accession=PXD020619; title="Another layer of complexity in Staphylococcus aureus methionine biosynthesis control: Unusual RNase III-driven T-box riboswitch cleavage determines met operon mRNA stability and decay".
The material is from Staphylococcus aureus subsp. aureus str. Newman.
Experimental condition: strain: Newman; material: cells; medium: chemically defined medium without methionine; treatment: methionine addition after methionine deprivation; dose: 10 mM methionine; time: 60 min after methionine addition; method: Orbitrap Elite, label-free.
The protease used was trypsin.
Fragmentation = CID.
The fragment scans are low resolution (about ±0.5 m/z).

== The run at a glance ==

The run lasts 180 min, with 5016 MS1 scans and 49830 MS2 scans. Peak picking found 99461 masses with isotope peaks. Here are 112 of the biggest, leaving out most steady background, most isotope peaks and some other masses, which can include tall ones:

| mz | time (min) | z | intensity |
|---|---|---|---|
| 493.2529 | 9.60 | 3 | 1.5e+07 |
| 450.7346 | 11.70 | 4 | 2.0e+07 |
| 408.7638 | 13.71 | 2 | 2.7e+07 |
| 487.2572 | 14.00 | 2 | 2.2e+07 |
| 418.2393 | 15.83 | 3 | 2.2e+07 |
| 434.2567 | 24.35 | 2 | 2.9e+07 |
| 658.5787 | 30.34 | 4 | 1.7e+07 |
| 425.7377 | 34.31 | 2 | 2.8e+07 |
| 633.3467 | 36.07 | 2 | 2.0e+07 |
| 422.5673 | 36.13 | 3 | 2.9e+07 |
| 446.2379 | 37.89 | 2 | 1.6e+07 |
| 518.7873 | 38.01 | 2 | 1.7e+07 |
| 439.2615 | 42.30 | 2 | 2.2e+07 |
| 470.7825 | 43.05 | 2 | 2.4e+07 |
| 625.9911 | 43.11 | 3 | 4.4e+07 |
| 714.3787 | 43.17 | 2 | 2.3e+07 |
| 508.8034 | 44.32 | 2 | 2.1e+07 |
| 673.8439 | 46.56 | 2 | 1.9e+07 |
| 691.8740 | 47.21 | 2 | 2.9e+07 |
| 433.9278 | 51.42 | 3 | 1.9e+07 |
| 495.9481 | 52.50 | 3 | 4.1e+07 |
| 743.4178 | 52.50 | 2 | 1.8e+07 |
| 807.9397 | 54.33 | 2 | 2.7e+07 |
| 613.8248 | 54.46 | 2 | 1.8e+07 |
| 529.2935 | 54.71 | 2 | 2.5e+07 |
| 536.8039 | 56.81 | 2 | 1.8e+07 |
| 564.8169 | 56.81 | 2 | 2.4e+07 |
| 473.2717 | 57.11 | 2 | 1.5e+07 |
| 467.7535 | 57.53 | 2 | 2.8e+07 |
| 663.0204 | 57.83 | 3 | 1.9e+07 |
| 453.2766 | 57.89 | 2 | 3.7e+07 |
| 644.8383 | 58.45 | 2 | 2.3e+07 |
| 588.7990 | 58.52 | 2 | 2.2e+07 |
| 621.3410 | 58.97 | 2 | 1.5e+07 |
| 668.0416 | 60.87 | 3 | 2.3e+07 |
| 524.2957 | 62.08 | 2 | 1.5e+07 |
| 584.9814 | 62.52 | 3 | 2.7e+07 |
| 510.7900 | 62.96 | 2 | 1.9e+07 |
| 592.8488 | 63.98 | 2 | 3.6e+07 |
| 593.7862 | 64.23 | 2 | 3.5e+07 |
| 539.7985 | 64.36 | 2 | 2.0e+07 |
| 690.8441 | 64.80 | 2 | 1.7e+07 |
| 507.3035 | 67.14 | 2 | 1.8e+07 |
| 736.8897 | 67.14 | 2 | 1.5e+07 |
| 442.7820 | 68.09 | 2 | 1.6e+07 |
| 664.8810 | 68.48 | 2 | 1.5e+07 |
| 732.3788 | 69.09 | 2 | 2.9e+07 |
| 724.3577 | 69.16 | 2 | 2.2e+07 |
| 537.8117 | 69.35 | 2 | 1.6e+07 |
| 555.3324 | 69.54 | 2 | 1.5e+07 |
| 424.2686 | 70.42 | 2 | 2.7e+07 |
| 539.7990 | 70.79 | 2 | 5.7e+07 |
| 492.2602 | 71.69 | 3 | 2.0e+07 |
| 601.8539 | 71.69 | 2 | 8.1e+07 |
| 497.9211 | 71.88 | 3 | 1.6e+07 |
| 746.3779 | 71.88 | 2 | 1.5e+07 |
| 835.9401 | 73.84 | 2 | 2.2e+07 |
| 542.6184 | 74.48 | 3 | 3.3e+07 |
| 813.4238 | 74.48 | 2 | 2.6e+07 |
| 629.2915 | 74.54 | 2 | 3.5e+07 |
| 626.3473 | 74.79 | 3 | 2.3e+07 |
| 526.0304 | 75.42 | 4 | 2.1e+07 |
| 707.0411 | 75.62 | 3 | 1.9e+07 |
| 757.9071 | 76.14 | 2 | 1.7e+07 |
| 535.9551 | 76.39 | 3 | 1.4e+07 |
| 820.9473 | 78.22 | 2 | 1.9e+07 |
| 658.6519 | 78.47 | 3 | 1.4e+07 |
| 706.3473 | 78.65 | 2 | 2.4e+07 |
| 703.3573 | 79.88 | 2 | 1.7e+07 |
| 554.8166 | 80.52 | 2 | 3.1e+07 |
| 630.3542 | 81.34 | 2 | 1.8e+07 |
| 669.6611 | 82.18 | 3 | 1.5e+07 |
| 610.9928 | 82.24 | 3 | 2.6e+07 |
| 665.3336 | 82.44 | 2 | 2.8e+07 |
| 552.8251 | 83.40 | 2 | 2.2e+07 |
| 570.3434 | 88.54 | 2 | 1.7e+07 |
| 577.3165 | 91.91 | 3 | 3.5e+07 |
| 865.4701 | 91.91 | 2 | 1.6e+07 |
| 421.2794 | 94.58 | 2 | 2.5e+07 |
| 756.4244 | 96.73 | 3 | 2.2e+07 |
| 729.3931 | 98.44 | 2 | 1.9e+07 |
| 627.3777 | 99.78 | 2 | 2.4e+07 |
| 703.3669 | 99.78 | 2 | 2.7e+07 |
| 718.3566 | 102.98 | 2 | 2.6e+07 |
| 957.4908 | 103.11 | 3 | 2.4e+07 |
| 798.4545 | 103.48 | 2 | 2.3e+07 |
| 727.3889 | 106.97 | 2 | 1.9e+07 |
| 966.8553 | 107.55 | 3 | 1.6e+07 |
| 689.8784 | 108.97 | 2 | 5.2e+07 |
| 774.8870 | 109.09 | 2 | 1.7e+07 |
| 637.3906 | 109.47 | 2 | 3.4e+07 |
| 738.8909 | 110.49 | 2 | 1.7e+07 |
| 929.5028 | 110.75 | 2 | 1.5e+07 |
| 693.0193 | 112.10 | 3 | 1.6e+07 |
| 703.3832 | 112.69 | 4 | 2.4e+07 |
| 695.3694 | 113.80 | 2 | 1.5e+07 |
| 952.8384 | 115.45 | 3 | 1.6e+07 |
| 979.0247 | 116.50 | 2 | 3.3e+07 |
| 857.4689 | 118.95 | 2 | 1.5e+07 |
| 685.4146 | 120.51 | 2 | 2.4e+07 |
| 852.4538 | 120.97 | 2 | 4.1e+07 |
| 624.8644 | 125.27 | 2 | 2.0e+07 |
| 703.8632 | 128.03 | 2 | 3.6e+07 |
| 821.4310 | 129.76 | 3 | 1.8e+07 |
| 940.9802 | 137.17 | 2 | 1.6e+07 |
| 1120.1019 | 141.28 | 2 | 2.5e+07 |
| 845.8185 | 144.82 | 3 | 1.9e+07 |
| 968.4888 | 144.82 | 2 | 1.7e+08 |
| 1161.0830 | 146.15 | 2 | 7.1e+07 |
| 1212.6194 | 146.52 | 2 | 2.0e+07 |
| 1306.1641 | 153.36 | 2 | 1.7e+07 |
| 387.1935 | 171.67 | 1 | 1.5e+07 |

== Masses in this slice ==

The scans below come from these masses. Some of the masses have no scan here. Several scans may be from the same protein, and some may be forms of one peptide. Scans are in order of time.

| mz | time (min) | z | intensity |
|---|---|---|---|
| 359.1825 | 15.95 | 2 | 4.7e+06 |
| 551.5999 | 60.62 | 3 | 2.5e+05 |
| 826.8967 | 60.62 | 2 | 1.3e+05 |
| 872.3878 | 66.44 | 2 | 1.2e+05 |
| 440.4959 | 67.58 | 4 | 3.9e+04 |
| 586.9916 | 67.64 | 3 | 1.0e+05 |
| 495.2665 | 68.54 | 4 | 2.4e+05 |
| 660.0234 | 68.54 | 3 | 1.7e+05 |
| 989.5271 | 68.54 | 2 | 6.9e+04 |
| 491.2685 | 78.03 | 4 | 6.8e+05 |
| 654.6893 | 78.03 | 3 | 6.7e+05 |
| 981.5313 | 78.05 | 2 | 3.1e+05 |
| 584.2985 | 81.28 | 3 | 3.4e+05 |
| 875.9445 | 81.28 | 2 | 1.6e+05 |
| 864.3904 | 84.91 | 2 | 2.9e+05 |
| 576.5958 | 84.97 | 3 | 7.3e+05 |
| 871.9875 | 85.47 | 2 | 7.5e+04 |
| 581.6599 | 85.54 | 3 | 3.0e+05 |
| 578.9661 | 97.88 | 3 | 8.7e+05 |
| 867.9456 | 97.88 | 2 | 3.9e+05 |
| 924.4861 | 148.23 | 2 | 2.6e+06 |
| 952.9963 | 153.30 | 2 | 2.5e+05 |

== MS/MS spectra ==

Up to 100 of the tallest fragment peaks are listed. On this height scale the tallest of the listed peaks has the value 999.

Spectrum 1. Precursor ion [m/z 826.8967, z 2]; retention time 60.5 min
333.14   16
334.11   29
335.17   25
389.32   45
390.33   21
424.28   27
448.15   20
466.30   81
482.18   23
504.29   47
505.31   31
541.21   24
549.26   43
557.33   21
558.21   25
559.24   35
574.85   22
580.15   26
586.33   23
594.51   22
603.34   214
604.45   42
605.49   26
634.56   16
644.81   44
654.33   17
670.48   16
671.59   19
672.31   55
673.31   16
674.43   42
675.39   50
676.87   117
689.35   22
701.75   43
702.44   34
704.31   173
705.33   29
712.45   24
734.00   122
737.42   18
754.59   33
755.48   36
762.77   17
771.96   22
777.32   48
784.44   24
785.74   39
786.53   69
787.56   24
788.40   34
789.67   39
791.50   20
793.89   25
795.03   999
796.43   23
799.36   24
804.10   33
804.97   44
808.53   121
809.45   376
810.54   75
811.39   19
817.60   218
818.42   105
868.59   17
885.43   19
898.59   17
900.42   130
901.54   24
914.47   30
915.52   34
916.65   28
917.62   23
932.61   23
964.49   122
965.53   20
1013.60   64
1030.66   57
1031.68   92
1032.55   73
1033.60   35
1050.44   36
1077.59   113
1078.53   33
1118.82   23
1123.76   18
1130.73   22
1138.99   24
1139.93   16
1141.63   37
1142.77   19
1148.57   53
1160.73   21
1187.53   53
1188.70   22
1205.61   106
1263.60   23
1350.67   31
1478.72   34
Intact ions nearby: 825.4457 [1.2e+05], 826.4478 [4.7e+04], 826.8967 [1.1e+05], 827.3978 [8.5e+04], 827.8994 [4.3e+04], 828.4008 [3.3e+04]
Best hit: GENFGALM[+15.9949]ITHYQR, 99%
From: FeS assembly ATPase SufC (sufC, A0A0H3K7Q2)
Matched peaks:
- b4, 448.15
- y3, 466.30
- b6-H2O, 558.21
- b6-NH3, 559.24
- y9++, 574.85
- y4-NH3, 586.33
- y4, 603.34
- y4 isotope, 604.45
- b7-NH3, 672.31
- b7-NH3 isotope, 673.31
- y11++, 676.87
- b7, 689.35
- y5, 704.31
- y5 isotope, 705.33
- y12++, 734.00
- y7, 964.49
- y7 isotope, 965.53
- b10, 1050.44
- y8, 1077.59
- y8 isotope, 1078.53
- y9, 1148.57
- b11, 1187.53
- y10, 1205.61
- b12, 1350.67
- b13, 1478.72

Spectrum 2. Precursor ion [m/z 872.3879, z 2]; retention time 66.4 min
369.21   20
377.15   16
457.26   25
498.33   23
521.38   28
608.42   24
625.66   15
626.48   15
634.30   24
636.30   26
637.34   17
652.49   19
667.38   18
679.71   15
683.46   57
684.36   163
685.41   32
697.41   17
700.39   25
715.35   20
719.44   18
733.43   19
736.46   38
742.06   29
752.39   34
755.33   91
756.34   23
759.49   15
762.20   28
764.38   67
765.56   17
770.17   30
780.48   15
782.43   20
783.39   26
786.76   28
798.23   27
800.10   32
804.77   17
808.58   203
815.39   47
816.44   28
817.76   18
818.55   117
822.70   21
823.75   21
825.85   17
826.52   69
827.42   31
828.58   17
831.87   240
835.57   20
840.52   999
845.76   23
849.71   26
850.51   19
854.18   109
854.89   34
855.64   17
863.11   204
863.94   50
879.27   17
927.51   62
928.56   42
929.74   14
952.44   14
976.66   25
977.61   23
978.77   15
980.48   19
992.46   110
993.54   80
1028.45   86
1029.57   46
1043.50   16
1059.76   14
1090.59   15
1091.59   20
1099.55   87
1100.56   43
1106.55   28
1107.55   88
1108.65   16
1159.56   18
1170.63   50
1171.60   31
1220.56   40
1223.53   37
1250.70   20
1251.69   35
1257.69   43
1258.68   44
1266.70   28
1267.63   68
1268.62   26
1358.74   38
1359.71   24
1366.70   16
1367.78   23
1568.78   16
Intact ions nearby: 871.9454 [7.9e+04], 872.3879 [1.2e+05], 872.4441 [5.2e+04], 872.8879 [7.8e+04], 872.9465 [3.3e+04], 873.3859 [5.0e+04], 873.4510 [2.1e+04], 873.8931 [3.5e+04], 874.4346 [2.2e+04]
Best hit: NM[+15.9949]DFLDIDKDM[+15.9949]AQR, 99%
From: FeS assembly ATPase SufC (sufC, A0A0H3K7Q2)
Matched peaks:
- y4, 521.38
- y5, 636.30
- y11++, 684.36
- b6, 752.39
- y6, 764.38
- y6 isotope, 765.56
- y13++, 815.39
- precursor-H2O++, 863.11
- y8, 992.46
- y8 isotope, 993.54
- b9-NH3, 1091.59
- y9, 1107.55
- y10, 1220.56
- b10, 1223.53
- y11, 1367.78

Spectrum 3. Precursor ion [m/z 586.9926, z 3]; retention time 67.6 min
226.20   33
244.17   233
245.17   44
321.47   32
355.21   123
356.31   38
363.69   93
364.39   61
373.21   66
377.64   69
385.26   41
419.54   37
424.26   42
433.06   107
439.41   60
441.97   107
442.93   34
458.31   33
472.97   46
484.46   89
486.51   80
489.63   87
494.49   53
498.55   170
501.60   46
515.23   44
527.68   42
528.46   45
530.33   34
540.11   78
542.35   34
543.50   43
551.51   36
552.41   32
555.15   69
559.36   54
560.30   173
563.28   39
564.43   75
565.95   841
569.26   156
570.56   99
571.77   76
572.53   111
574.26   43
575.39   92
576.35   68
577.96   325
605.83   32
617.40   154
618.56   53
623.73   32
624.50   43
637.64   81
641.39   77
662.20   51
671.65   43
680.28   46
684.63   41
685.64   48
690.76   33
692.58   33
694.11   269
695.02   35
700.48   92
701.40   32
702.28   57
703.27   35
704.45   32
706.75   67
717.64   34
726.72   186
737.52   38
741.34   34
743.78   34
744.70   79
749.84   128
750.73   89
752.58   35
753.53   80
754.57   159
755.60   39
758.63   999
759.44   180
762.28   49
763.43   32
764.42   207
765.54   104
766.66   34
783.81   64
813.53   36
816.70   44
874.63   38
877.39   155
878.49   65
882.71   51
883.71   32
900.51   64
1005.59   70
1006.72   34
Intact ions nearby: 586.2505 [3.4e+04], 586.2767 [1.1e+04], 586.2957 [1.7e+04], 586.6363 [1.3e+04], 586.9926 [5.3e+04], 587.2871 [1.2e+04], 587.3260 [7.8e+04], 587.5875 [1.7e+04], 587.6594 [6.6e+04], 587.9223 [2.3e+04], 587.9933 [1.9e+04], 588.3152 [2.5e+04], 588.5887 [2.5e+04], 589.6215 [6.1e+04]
Best hit: KRNEILQLM[+15.9949]MLEPK, 99%
From: FeS assembly ATPase SufC (sufC, A0A0H3K7Q2)
Matched peaks:
- y2, 244.17
- y3-H2O, 355.21
- y3, 373.21
- b7++, 441.97
- b8++, 498.55
- y5, 617.40
- y5 isotope, 618.56
- b10++, 637.64
- b5, 641.39
- b11++, 694.11
- b6-NH3, 737.52
- b6, 754.57
- b6 isotope, 755.60
- b12++, 758.63
- y6, 764.42
- y6 isotope, 765.54
- y7, 877.39
- y7 isotope, 878.49
- y8, 1005.59
- y8 isotope, 1006.72

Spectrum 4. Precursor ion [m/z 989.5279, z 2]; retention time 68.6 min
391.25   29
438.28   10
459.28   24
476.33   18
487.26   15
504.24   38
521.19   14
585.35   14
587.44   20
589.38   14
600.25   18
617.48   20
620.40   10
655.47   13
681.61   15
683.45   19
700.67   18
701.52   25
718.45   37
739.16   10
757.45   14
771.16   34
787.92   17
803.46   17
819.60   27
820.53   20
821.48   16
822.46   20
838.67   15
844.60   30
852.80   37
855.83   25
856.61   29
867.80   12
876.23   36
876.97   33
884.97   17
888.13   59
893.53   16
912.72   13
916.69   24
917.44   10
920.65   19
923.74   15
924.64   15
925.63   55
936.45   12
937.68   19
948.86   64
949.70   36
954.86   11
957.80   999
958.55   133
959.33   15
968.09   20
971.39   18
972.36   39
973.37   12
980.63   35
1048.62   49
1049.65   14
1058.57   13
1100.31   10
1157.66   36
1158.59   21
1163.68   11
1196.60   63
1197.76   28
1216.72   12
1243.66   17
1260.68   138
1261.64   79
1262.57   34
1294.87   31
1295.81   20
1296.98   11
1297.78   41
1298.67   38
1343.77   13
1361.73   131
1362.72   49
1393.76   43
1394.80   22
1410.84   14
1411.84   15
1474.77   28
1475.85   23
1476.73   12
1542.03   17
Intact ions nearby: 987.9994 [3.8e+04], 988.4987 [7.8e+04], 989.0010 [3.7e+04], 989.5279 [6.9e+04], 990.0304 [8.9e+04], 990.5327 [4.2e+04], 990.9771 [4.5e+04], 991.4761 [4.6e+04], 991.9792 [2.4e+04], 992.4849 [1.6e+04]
Best hit: LLNYITPDKVHVM[+15.9949]YAGK, 99%
From: FeS assembly ATPase SufC (sufC, A0A0H3K7Q2)
Matched peaks:
- b4, 504.24
- b6-NH3, 701.52
- b6, 718.45
- y14++, 819.60
- precursor-H2O++, 980.63
- y9, 1048.62
- y9 isotope, 1049.65
- b10, 1157.66
- b10 isotope, 1158.59
- y11, 1260.68
- y11 isotope, 1261.64
- b11, 1294.87
- b11 isotope, 1295.81
- y12, 1361.73
- y12 isotope, 1362.72
- b12, 1393.76
- b12 isotope, 1394.80
- y13, 1474.77
- y13 isotope, 1475.85

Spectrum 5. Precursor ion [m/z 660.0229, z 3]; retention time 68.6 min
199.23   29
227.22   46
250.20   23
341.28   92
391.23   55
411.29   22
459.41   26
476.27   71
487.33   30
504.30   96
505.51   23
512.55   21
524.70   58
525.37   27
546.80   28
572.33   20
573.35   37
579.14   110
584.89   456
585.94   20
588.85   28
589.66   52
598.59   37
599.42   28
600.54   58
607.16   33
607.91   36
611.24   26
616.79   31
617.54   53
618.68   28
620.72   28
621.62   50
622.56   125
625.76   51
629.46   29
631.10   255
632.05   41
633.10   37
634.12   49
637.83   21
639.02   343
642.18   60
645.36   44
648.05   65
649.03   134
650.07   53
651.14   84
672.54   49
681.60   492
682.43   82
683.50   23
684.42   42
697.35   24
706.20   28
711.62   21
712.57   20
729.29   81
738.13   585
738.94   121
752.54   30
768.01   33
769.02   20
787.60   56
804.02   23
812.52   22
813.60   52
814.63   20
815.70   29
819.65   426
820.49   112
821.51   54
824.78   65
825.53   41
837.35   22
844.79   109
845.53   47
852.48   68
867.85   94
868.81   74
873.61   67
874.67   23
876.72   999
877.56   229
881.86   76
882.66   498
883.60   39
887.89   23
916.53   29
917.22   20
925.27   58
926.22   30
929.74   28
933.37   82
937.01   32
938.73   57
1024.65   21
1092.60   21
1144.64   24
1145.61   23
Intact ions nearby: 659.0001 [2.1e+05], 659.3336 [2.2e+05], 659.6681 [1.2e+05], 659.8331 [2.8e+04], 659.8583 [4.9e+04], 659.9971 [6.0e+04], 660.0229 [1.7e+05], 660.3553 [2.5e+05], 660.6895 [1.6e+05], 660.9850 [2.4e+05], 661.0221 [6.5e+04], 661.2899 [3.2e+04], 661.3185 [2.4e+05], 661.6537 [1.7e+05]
Best hit: LLNYITPDKVHVM[+15.9949]YAGK, 99%
From: FeS assembly ATPase SufC (sufC, A0A0H3K7Q2)
Matched peaks:
- a2, 199.23
- b2, 227.22
- b3, 341.28
- b4, 504.30
- y15+++, 584.89
- y16+++ or y11-NH3++, 622.56
- y11++, 631.10
- b11-H2O++, 639.02
- y12++, 681.60
- y6, 684.42
- y13-H2O++ or y13-NH3++, 729.29
- y13++, 738.13
- y14++, 819.65
- y15-H2O++ or y15-NH3++, 867.85
- y15++, 876.72
- y16++, 933.37

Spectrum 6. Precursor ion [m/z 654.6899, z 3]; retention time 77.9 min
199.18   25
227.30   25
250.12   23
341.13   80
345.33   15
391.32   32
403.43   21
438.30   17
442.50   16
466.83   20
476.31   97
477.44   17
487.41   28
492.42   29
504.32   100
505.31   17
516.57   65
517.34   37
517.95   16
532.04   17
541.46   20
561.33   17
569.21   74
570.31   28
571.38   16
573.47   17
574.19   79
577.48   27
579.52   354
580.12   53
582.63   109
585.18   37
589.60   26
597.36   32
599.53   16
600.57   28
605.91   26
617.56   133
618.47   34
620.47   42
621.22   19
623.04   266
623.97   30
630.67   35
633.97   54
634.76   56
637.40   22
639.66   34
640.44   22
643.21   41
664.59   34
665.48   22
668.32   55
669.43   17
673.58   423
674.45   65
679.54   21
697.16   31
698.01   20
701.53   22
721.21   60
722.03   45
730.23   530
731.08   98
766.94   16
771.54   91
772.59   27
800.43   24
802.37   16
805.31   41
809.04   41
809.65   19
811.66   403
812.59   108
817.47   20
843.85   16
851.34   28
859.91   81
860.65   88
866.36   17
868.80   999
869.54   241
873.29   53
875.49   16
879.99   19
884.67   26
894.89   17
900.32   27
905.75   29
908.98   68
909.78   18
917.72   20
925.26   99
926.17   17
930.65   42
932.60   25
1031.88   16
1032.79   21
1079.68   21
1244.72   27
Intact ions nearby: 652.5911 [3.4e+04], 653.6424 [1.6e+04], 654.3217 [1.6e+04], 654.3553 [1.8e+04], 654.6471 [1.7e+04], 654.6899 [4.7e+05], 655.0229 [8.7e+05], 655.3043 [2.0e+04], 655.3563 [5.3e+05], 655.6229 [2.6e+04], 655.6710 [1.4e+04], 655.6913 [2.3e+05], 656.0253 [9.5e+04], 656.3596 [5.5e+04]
Against scan 4, the neutral mass is about 15.99 Da lighter. Shared peaks include scan 4's b4. Moved by the same mass, divided by the ion's charge: that scan's y11 to 1244.72, y14++ to 811.66.
Best hit: LLNYITPDKVHVMYAGK, 99%
From: FeS assembly ATPase SufC (sufC, A0A0H3K7Q2)
Matched peaks:
- a2, 199.18
- b2, 227.30
- b3, 341.13
- a4, 476.31
- b4, 504.32
- b4 isotope, 505.31
- y5, 569.21
- y5 isotope, 570.31
- b10++ or y15+++, 579.52
- y11++, 623.04
- y6, 668.32
- y6 isotope, 669.43
- y12++, 673.58
- y13++, 730.23
- y7, 805.31
- y14++, 811.66
- y15-NH3++ or y15-H2O++, 859.91
- y15++, 868.80
- y16++, 925.26
- b8, 930.65
- y11, 1244.72

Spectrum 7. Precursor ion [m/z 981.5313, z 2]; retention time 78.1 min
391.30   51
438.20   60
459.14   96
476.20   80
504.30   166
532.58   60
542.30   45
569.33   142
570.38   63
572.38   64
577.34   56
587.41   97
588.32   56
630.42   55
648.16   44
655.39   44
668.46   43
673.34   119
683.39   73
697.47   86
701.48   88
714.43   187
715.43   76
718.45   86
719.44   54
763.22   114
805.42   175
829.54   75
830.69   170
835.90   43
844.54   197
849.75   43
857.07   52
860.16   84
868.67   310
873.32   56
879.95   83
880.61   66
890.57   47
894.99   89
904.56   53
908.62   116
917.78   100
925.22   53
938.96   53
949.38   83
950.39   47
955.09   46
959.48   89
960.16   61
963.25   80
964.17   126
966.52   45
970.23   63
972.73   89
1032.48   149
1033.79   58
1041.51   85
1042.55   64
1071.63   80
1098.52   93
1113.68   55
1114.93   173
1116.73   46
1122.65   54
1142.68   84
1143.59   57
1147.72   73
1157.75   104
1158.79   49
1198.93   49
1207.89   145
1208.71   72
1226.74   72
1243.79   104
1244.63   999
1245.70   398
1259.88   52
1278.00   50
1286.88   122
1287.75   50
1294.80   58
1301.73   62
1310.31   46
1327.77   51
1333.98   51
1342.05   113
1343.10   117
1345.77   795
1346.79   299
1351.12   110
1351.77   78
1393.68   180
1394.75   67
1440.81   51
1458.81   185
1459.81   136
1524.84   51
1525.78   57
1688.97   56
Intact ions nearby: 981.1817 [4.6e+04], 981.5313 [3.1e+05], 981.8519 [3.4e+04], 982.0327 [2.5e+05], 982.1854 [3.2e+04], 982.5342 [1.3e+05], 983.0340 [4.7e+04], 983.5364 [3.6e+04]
Same neutral mass as scan 6, in a different charge state and at about the same time. Shared peaks include scan 6's b4, y5, y6, y7, y11, y12++ and y15++.
Best hit: LLNYITPDKVHVMYAGK, 99%
From: FeS assembly ATPase SufC (sufC, A0A0H3K7Q2)
Matched peaks:
- y4, 438.20
- b4, 504.30
- y5, 569.33
- y5 isotope, 570.38
- y6, 668.46
- y12++, 673.34
- b12++, 697.47
- b6-NH3, 701.48
- b6, 718.45
- y7, 805.42
- b14++, 844.54
- y15++, 868.67
- b15++, 879.95
- y8, 904.56
- b16++, 908.62
- precursor-H2O++, 972.73
- y9, 1032.48
- b9-NH3, 1041.51
- b9-NH3 isotope, 1042.55
- y10, 1147.72
- b10, 1157.75
- b10 isotope, 1158.79
- y11-H2O, 1226.74
- y11, 1244.63
- y11 isotope, 1245.70
- b11, 1294.80
- y12-H2O, 1327.77
- y12, 1345.77
- y12 isotope, 1346.79
- b12, 1393.68
- b12 isotope, 1394.75
- y13-H2O, 1440.81
- y13, 1458.81
- y13 isotope, 1459.81
- b13, 1524.84
- b13 isotope, 1525.78

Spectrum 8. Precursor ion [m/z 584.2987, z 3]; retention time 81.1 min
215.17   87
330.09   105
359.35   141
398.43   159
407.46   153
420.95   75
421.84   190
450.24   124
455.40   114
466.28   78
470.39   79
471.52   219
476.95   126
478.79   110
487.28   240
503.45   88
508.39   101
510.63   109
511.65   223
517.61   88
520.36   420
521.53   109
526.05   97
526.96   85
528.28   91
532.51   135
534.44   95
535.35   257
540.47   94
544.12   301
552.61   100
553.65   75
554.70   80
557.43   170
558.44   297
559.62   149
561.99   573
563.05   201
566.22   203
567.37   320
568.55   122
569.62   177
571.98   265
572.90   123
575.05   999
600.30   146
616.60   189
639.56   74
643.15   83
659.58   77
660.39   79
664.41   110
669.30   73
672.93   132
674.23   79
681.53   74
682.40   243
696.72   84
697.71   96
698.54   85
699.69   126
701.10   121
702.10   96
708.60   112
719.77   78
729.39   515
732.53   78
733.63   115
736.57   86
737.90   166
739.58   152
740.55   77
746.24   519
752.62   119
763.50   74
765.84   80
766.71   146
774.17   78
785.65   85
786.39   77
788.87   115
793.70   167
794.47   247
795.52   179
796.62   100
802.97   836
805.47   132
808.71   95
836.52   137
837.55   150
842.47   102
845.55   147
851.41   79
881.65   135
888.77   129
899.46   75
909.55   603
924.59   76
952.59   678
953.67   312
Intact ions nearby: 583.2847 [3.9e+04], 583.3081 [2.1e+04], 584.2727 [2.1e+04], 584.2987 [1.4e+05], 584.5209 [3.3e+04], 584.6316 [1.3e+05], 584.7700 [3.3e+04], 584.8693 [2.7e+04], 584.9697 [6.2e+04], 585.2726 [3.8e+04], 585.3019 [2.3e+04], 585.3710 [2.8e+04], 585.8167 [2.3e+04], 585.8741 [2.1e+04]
Best hit: REEGQEINLM[+15.9949]QFIK, 99%
From: FeS assembly ATPase SufC (sufC, A0A0H3K7Q2)
Matched peaks:
- y3, 407.46
- b7++, 421.84
- y7++, 455.40
- b8++, 478.79
- y4, 535.35
- b5, 600.30
- b11++, 672.93
- y5, 682.40
- b6, 729.39
- y12++, 733.63
- b12++, 746.24
- y6, 795.52
- y6 isotope, 796.62
- b13++, 802.97
- b7, 842.47
- y7, 909.55

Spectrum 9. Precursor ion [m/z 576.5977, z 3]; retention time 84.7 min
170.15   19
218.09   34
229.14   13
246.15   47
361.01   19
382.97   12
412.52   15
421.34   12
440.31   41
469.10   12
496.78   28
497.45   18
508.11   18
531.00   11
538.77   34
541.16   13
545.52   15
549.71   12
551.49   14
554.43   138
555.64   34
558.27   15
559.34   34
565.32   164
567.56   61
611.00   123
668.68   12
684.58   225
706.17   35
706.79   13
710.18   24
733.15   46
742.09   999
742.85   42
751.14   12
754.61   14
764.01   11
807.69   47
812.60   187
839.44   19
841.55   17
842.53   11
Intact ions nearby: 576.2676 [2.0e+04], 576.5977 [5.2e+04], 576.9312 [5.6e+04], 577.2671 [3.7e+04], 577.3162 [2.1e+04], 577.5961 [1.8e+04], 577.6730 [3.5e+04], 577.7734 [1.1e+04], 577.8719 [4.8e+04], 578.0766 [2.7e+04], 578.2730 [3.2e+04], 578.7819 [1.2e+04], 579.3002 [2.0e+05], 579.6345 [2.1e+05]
Best hit: NMDFLDIDKDM[+15.9949]AQR, 99%
From: FeS assembly ATPase SufC (sufC, A0A0H3K7Q2)
Matched peaks:
- a2, 218.09
- b2, 246.15
- y7++, 440.31
- y8++, 496.78
- y9++, 554.43
- y10++, 611.00
- y11++, 684.58
- y12++, 742.09
- y13++, 807.69

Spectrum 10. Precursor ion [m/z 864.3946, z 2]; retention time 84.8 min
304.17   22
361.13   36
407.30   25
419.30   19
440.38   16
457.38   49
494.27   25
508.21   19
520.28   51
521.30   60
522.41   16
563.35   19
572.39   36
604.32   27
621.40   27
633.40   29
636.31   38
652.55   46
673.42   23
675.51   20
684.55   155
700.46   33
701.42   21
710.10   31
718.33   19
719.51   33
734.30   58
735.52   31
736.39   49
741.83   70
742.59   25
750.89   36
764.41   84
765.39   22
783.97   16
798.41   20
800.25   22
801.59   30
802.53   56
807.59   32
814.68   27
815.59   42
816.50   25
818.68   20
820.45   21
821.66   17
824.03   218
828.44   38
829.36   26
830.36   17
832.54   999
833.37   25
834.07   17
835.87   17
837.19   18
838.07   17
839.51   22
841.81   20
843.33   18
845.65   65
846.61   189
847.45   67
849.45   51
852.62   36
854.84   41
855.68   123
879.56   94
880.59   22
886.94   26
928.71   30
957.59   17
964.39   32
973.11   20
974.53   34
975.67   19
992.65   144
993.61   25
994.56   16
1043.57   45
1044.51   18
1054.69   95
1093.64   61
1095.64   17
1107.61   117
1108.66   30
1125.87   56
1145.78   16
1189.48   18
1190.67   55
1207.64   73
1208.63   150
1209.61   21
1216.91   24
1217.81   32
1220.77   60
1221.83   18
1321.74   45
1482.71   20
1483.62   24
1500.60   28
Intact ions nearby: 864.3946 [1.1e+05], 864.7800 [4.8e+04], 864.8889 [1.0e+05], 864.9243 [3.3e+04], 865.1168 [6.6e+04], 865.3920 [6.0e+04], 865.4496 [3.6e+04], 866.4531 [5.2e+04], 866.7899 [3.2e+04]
Relative to scan 2, the neutral mass is about 15.99 Da lighter. Recurring here: that scan's y4, y5, y6, y8, y9, y10 and y11++. Moved by the same mass: scan 2's b6 to 736.39, b10 to 1207.64.
Best hit: NMDFLDIDKDM[+15.9949]AQR, 99%
From: FeS assembly ATPase SufC (sufC, A0A0H3K7Q2)
Matched peaks:
- b3, 361.13
- y4, 521.30
- y4 isotope, 522.41
- b5-NH3, 604.32
- b5, 621.40
- y5, 636.31
- y11++, 684.55
- b6-NH3, 719.51
- b6, 736.39
- y6, 764.41
- y6 isotope, 765.39
- b7-NH3, 832.54
- b7-NH3 isotope, 833.37
- b7, 849.45
- precursor-H2O++, 855.68
- y7, 879.56
- y7 isotope, 880.59
- y8-H2O, 974.53
- y8-H2O isotope, 975.67
- y8, 992.65
- y8 isotope, 993.61
- y9, 1107.61
- y9 isotope, 1108.66
- b10-NH3, 1190.67
- b10, 1207.64
- y10, 1220.77
- y10 isotope, 1221.83

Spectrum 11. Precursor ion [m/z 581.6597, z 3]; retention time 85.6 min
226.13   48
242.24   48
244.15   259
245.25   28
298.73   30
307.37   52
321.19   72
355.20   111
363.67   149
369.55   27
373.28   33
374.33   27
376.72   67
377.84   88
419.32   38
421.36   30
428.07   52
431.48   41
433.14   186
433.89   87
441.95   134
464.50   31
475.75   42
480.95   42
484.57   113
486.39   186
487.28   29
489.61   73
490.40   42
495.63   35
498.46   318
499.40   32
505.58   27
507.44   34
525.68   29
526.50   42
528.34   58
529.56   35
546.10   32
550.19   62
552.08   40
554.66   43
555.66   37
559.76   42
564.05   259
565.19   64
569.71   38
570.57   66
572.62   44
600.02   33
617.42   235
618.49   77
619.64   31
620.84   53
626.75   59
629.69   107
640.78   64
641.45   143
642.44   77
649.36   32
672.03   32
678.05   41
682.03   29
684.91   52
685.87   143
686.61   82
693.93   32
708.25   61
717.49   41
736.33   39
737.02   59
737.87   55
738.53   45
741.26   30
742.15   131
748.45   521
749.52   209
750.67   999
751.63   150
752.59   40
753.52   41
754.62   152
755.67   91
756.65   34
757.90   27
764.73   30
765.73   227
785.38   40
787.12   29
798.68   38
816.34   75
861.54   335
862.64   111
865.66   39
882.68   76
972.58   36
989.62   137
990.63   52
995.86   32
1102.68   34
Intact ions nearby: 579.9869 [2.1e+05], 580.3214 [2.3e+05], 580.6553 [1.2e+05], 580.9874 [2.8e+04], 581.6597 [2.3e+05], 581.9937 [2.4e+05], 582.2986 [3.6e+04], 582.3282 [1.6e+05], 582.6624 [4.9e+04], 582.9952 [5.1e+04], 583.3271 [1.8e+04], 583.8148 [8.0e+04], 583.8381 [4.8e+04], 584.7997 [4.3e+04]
Compared with scan 3, the neutral mass is about 16.00 Da lighter. Shared peaks include scan 3's b5, b6, b7++, b8++, y2, y3 and y5. Moved by the same mass, divided by the ion's charge: that scan's b10++ to 629.69, b11++ to 685.87, b12++ to 750.67, y6 to 748.45, y7 to 861.54.
Best hit: KRNEILQLMMLEPK, 99%
From: FeS assembly ATPase SufC (sufC, A0A0H3K7Q2)
Matched peaks:
- y2, 244.15
- y3-H2O, 355.20
- y3, 373.28
- b6++, 377.84
- b7++, 441.95
- y4, 486.39
- y4 isotope, 487.28
- b8++, 498.46
- b4, 528.34
- b9++, 564.05
- y5, 617.42
- y5 isotope, 618.49
- b10++, 629.69
- b5, 641.45
- b5 isotope, 642.44
- b11++, 685.87
- y6, 748.45
- y6 isotope, 749.52
- b12++, 750.67
- b6, 754.62
- b6 isotope, 755.67
- y7, 861.54
- y7 isotope, 862.64
- b7, 882.68
- y8, 989.62
- y8 isotope, 990.63
- y9, 1102.68

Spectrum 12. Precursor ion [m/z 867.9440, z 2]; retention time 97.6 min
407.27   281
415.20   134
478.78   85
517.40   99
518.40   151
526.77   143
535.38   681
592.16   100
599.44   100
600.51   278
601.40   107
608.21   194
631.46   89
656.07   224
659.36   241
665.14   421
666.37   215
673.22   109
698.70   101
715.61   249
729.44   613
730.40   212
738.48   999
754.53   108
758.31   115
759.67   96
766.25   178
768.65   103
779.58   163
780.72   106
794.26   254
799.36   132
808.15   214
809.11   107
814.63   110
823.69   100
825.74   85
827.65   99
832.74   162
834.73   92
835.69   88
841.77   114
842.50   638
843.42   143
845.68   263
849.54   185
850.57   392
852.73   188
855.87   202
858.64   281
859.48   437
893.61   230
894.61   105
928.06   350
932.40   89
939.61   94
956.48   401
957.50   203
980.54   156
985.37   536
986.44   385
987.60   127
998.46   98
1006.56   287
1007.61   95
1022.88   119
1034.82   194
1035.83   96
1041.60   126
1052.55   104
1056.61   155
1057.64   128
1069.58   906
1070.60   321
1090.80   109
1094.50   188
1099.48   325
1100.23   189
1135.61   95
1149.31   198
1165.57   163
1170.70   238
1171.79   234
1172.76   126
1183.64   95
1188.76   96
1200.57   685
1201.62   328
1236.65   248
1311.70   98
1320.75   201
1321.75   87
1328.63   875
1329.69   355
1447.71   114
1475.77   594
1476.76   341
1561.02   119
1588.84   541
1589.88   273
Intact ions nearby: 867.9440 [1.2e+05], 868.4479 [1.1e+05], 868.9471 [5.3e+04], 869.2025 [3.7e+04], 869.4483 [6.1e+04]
Compared with scan 8, this peptide measures about 16.00 Da lighter. The peaks in common include scan 8's b6, b7, y3 and y4. Shifted by that mass, divided by the ion's charge: that scan's b11++ to 665.14, b12++ to 738.48, y5 to 666.37, y6 to 779.58, y7 to 893.61.
Best hit: REEGQEINLMQFIK, 99%
From: FeS assembly ATPase SufC (sufC, A0A0H3K7Q2)
Matched peaks:
- y3, 407.27
- b3, 415.20
- y4-H2O, 517.40
- y4, 535.38
- b11++, 665.14
- y5, 666.37
- b6, 729.44
- b6 isotope, 730.40
- b12++, 738.48
- y6, 779.58
- y6 isotope, 780.72
- b7, 842.50
- b7 isotope, 843.42
- y7, 893.61
- y7 isotope, 894.61
- b8, 956.48
- b8 isotope, 957.50
- y8, 1006.56
- y8 isotope, 1007.61
- b9-NH3, 1052.55
- b9, 1069.58
- b9 isotope, 1070.60
- y9, 1135.61
- b10-NH3, 1183.64
- b10, 1200.57
- b10 isotope, 1201.62
- y11, 1320.75
- y11 isotope, 1321.75
- b11, 1328.63
- b11 isotope, 1329.69
- b12, 1475.77
- b12 isotope, 1476.76
- b13, 1588.84
- b13 isotope, 1589.88

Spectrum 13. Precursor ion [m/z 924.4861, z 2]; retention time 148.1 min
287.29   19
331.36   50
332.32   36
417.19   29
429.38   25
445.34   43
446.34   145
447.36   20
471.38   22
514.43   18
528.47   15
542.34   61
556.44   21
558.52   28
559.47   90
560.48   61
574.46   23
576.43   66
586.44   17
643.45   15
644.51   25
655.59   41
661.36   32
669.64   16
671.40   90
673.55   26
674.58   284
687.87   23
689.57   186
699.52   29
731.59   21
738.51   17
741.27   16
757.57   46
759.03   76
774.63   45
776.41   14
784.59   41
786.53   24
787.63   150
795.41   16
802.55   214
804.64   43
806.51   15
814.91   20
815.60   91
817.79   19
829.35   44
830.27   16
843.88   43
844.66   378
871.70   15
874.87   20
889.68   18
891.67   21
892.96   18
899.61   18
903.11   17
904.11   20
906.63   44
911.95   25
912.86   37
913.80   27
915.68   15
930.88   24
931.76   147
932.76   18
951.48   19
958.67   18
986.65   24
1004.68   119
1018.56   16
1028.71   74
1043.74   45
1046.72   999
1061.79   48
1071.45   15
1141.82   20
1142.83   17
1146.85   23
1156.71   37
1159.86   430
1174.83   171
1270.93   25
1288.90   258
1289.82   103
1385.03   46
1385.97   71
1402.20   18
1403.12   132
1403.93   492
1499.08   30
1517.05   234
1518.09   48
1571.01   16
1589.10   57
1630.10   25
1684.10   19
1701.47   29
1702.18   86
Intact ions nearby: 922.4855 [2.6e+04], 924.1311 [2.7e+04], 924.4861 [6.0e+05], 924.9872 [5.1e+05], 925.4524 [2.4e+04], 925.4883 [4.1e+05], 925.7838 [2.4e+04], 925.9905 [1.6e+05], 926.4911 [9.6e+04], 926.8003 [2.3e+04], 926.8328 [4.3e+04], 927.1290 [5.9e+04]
Best hit: FAILDEIDSGLDIDALK, 99%
From: FeS assembly ATPase SufC (sufC, A0A0H3K7Q2)
Matched peaks:
- y3, 331.36
- y4-NH3, 429.38
- b4, 445.34
- y4, 446.34
- y4 isotope, 447.36
- y5, 559.47
- b5, 560.48
- b6-H2O, 671.40
- y6, 674.58
- b6, 689.57
- a7, 774.63
- b7-H2O, 784.59
- y7, 787.63
- b7, 802.55
- y15++, 815.60
- y8, 844.66
- b8-H2O, 899.61
- y9, 931.76
- y9 isotope, 932.76
- b9-H2O, 986.65
- b9, 1004.68
- y10-H2O, 1028.71
- b10-H2O, 1043.74
- y10, 1046.72
- b10, 1061.79
- y11-H2O, 1141.82
- a11, 1146.85
- b11-H2O, 1156.71
- y11, 1159.86
- b11, 1174.83
- y12-H2O, 1270.93
- y12, 1288.90
- b13-H2O, 1385.03
- y13, 1403.93
- y14-H2O, 1499.08
- y14, 1517.05
- y14 isotope, 1518.09
- b15-H2O, 1571.01
- b15, 1589.10
- y15, 1630.10
- b16, 1702.18

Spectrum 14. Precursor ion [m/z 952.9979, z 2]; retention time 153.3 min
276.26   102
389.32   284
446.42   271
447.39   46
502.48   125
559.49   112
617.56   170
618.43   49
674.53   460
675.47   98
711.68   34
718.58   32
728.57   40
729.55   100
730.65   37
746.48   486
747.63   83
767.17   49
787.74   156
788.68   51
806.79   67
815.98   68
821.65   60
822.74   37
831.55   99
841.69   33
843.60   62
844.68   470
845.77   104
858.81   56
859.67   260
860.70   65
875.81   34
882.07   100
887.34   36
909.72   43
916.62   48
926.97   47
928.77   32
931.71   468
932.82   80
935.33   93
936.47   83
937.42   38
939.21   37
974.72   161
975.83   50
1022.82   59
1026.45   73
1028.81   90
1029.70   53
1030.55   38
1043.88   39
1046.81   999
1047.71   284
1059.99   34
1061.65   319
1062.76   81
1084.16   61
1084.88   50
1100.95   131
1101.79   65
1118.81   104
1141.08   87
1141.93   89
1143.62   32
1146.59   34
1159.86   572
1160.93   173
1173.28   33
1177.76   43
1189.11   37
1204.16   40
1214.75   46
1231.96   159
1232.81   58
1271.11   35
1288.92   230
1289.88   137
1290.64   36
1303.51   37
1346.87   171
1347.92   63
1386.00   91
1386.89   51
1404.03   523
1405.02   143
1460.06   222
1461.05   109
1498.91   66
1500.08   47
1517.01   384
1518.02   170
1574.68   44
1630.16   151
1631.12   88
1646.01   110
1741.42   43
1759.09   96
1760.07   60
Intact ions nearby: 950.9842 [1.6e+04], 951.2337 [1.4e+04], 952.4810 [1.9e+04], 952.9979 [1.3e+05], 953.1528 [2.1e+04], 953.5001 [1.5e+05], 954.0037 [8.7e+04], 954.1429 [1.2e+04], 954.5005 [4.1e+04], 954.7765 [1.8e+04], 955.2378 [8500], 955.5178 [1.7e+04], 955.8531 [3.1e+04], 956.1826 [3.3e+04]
Relative to scan 13, the neutral mass is about 57.02 Da heavier. Recurring here: that scan's y8, y9, y10, y11, y12, y13, y14 and y15. Moved by the same mass: that scan's b4 to 502.48, b5 to 617.56, b6 to 746.48, b7 to 859.67, b9 to 1061.65.
Best hit: [+57.0215]-FAILDEIDSGLDIDALK, 75%
From: FeS assembly ATPase SufC (sufC, A0A0H3K7Q2), if the peptide is right
Matched peaks:
- b2, 276.26
- b3, 389.32
- y4, 446.42
- y4 isotope, 447.39
- b4, 502.48
- y5, 559.49
- b5, 617.56
- b5 isotope, 618.43
- y6, 674.53
- y6 isotope, 675.47
- a6, 718.58
- b6-H2O, 728.57
- b6, 746.48
- b6 isotope, 747.63
- y7, 787.74
- y7 isotope, 788.68
- a7, 831.55
- b7-H2O, 841.69
- y8, 844.68
- y8 isotope, 845.77
- b7, 859.67
- b7 isotope, 860.70
- y9, 931.71
- y9 isotope, 932.82
- b8, 974.72
- b8 isotope, 975.83
- y10-H2O, 1028.81
- b9-H2O, 1043.88
- y10, 1046.81
- y10 isotope, 1047.71
- b9, 1061.65
- b9 isotope, 1062.76
- b10, 1118.81
- y11, 1159.86
- y11 isotope, 1160.93
- b11, 1231.96
- b11 isotope, 1232.81
- y12, 1288.92
- y12 isotope, 1289.88
- b12, 1346.87
- b12 isotope, 1347.92
- y13-H2O, 1386.00
- y13, 1404.03
- y13 isotope, 1405.02
- b13, 1460.06
- b13 isotope, 1461.05
- y14-H2O, 1498.91
- y14, 1517.01
- y14 isotope, 1518.02
- y15, 1630.16
- y15 isotope, 1631.12
- b15, 1646.01
- b16, 1759.09
- b16 isotope, 1760.07

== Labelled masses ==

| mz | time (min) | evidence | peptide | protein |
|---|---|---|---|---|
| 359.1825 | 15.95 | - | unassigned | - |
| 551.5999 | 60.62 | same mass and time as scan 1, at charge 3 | GENFGALM[+15.9949]ITHYQR | sufC |
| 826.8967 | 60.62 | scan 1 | GENFGALM[+15.9949]ITHYQR | sufC |
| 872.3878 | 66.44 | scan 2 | NM[+15.9949]DFLDIDKDM[+15.9949]AQR | sufC |
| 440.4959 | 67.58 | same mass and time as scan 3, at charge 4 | KRNEILQLM[+15.9949]MLEPK | sufC |
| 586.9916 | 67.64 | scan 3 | KRNEILQLM[+15.9949]MLEPK | sufC |
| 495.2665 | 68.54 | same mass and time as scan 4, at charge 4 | LLNYITPDKVHVM[+15.9949]YAGK | sufC |
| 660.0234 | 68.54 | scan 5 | LLNYITPDKVHVM[+15.9949]YAGK | sufC |
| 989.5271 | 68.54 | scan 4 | LLNYITPDKVHVM[+15.9949]YAGK | sufC |
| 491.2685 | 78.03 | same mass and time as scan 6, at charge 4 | LLNYITPDKVHVMYAGK | sufC |
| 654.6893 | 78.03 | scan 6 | LLNYITPDKVHVMYAGK | sufC |
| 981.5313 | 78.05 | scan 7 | LLNYITPDKVHVMYAGK | sufC |
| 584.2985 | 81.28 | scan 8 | REEGQEINLM[+15.9949]QFIK | sufC |
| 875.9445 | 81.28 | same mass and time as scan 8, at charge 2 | REEGQEINLM[+15.9949]QFIK | sufC |
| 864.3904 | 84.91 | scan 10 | NMDFLDIDKDM[+15.9949]AQR | sufC |
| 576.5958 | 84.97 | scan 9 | NMDFLDIDKDM[+15.9949]AQR | sufC |
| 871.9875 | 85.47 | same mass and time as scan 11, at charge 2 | KRNEILQLMMLEPK | sufC |
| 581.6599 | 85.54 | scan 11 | KRNEILQLMMLEPK | sufC |
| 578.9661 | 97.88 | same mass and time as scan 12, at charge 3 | REEGQEINLMQFIK | sufC |
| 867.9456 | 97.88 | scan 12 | REEGQEINLMQFIK | sufC |
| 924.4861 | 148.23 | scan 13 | FAILDEIDSGLDIDALK | sufC |
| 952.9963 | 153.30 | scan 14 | [+57.0215]-FAILDEIDSGLDIDALK (uncertain) | sufC, if the peptide is right |

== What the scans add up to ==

- Scans 1, 2, 3, 4, 5, 6, 7, 8, 9, 10, 11, 12 and 13: 6 peptides of FeS assembly ATPase SufC (sufC, A0A0H3K7Q2). These scans cover residues 110-123, 128-141, 153-183 and 194-224 of its 253 residues. Scan 14 may belong here too.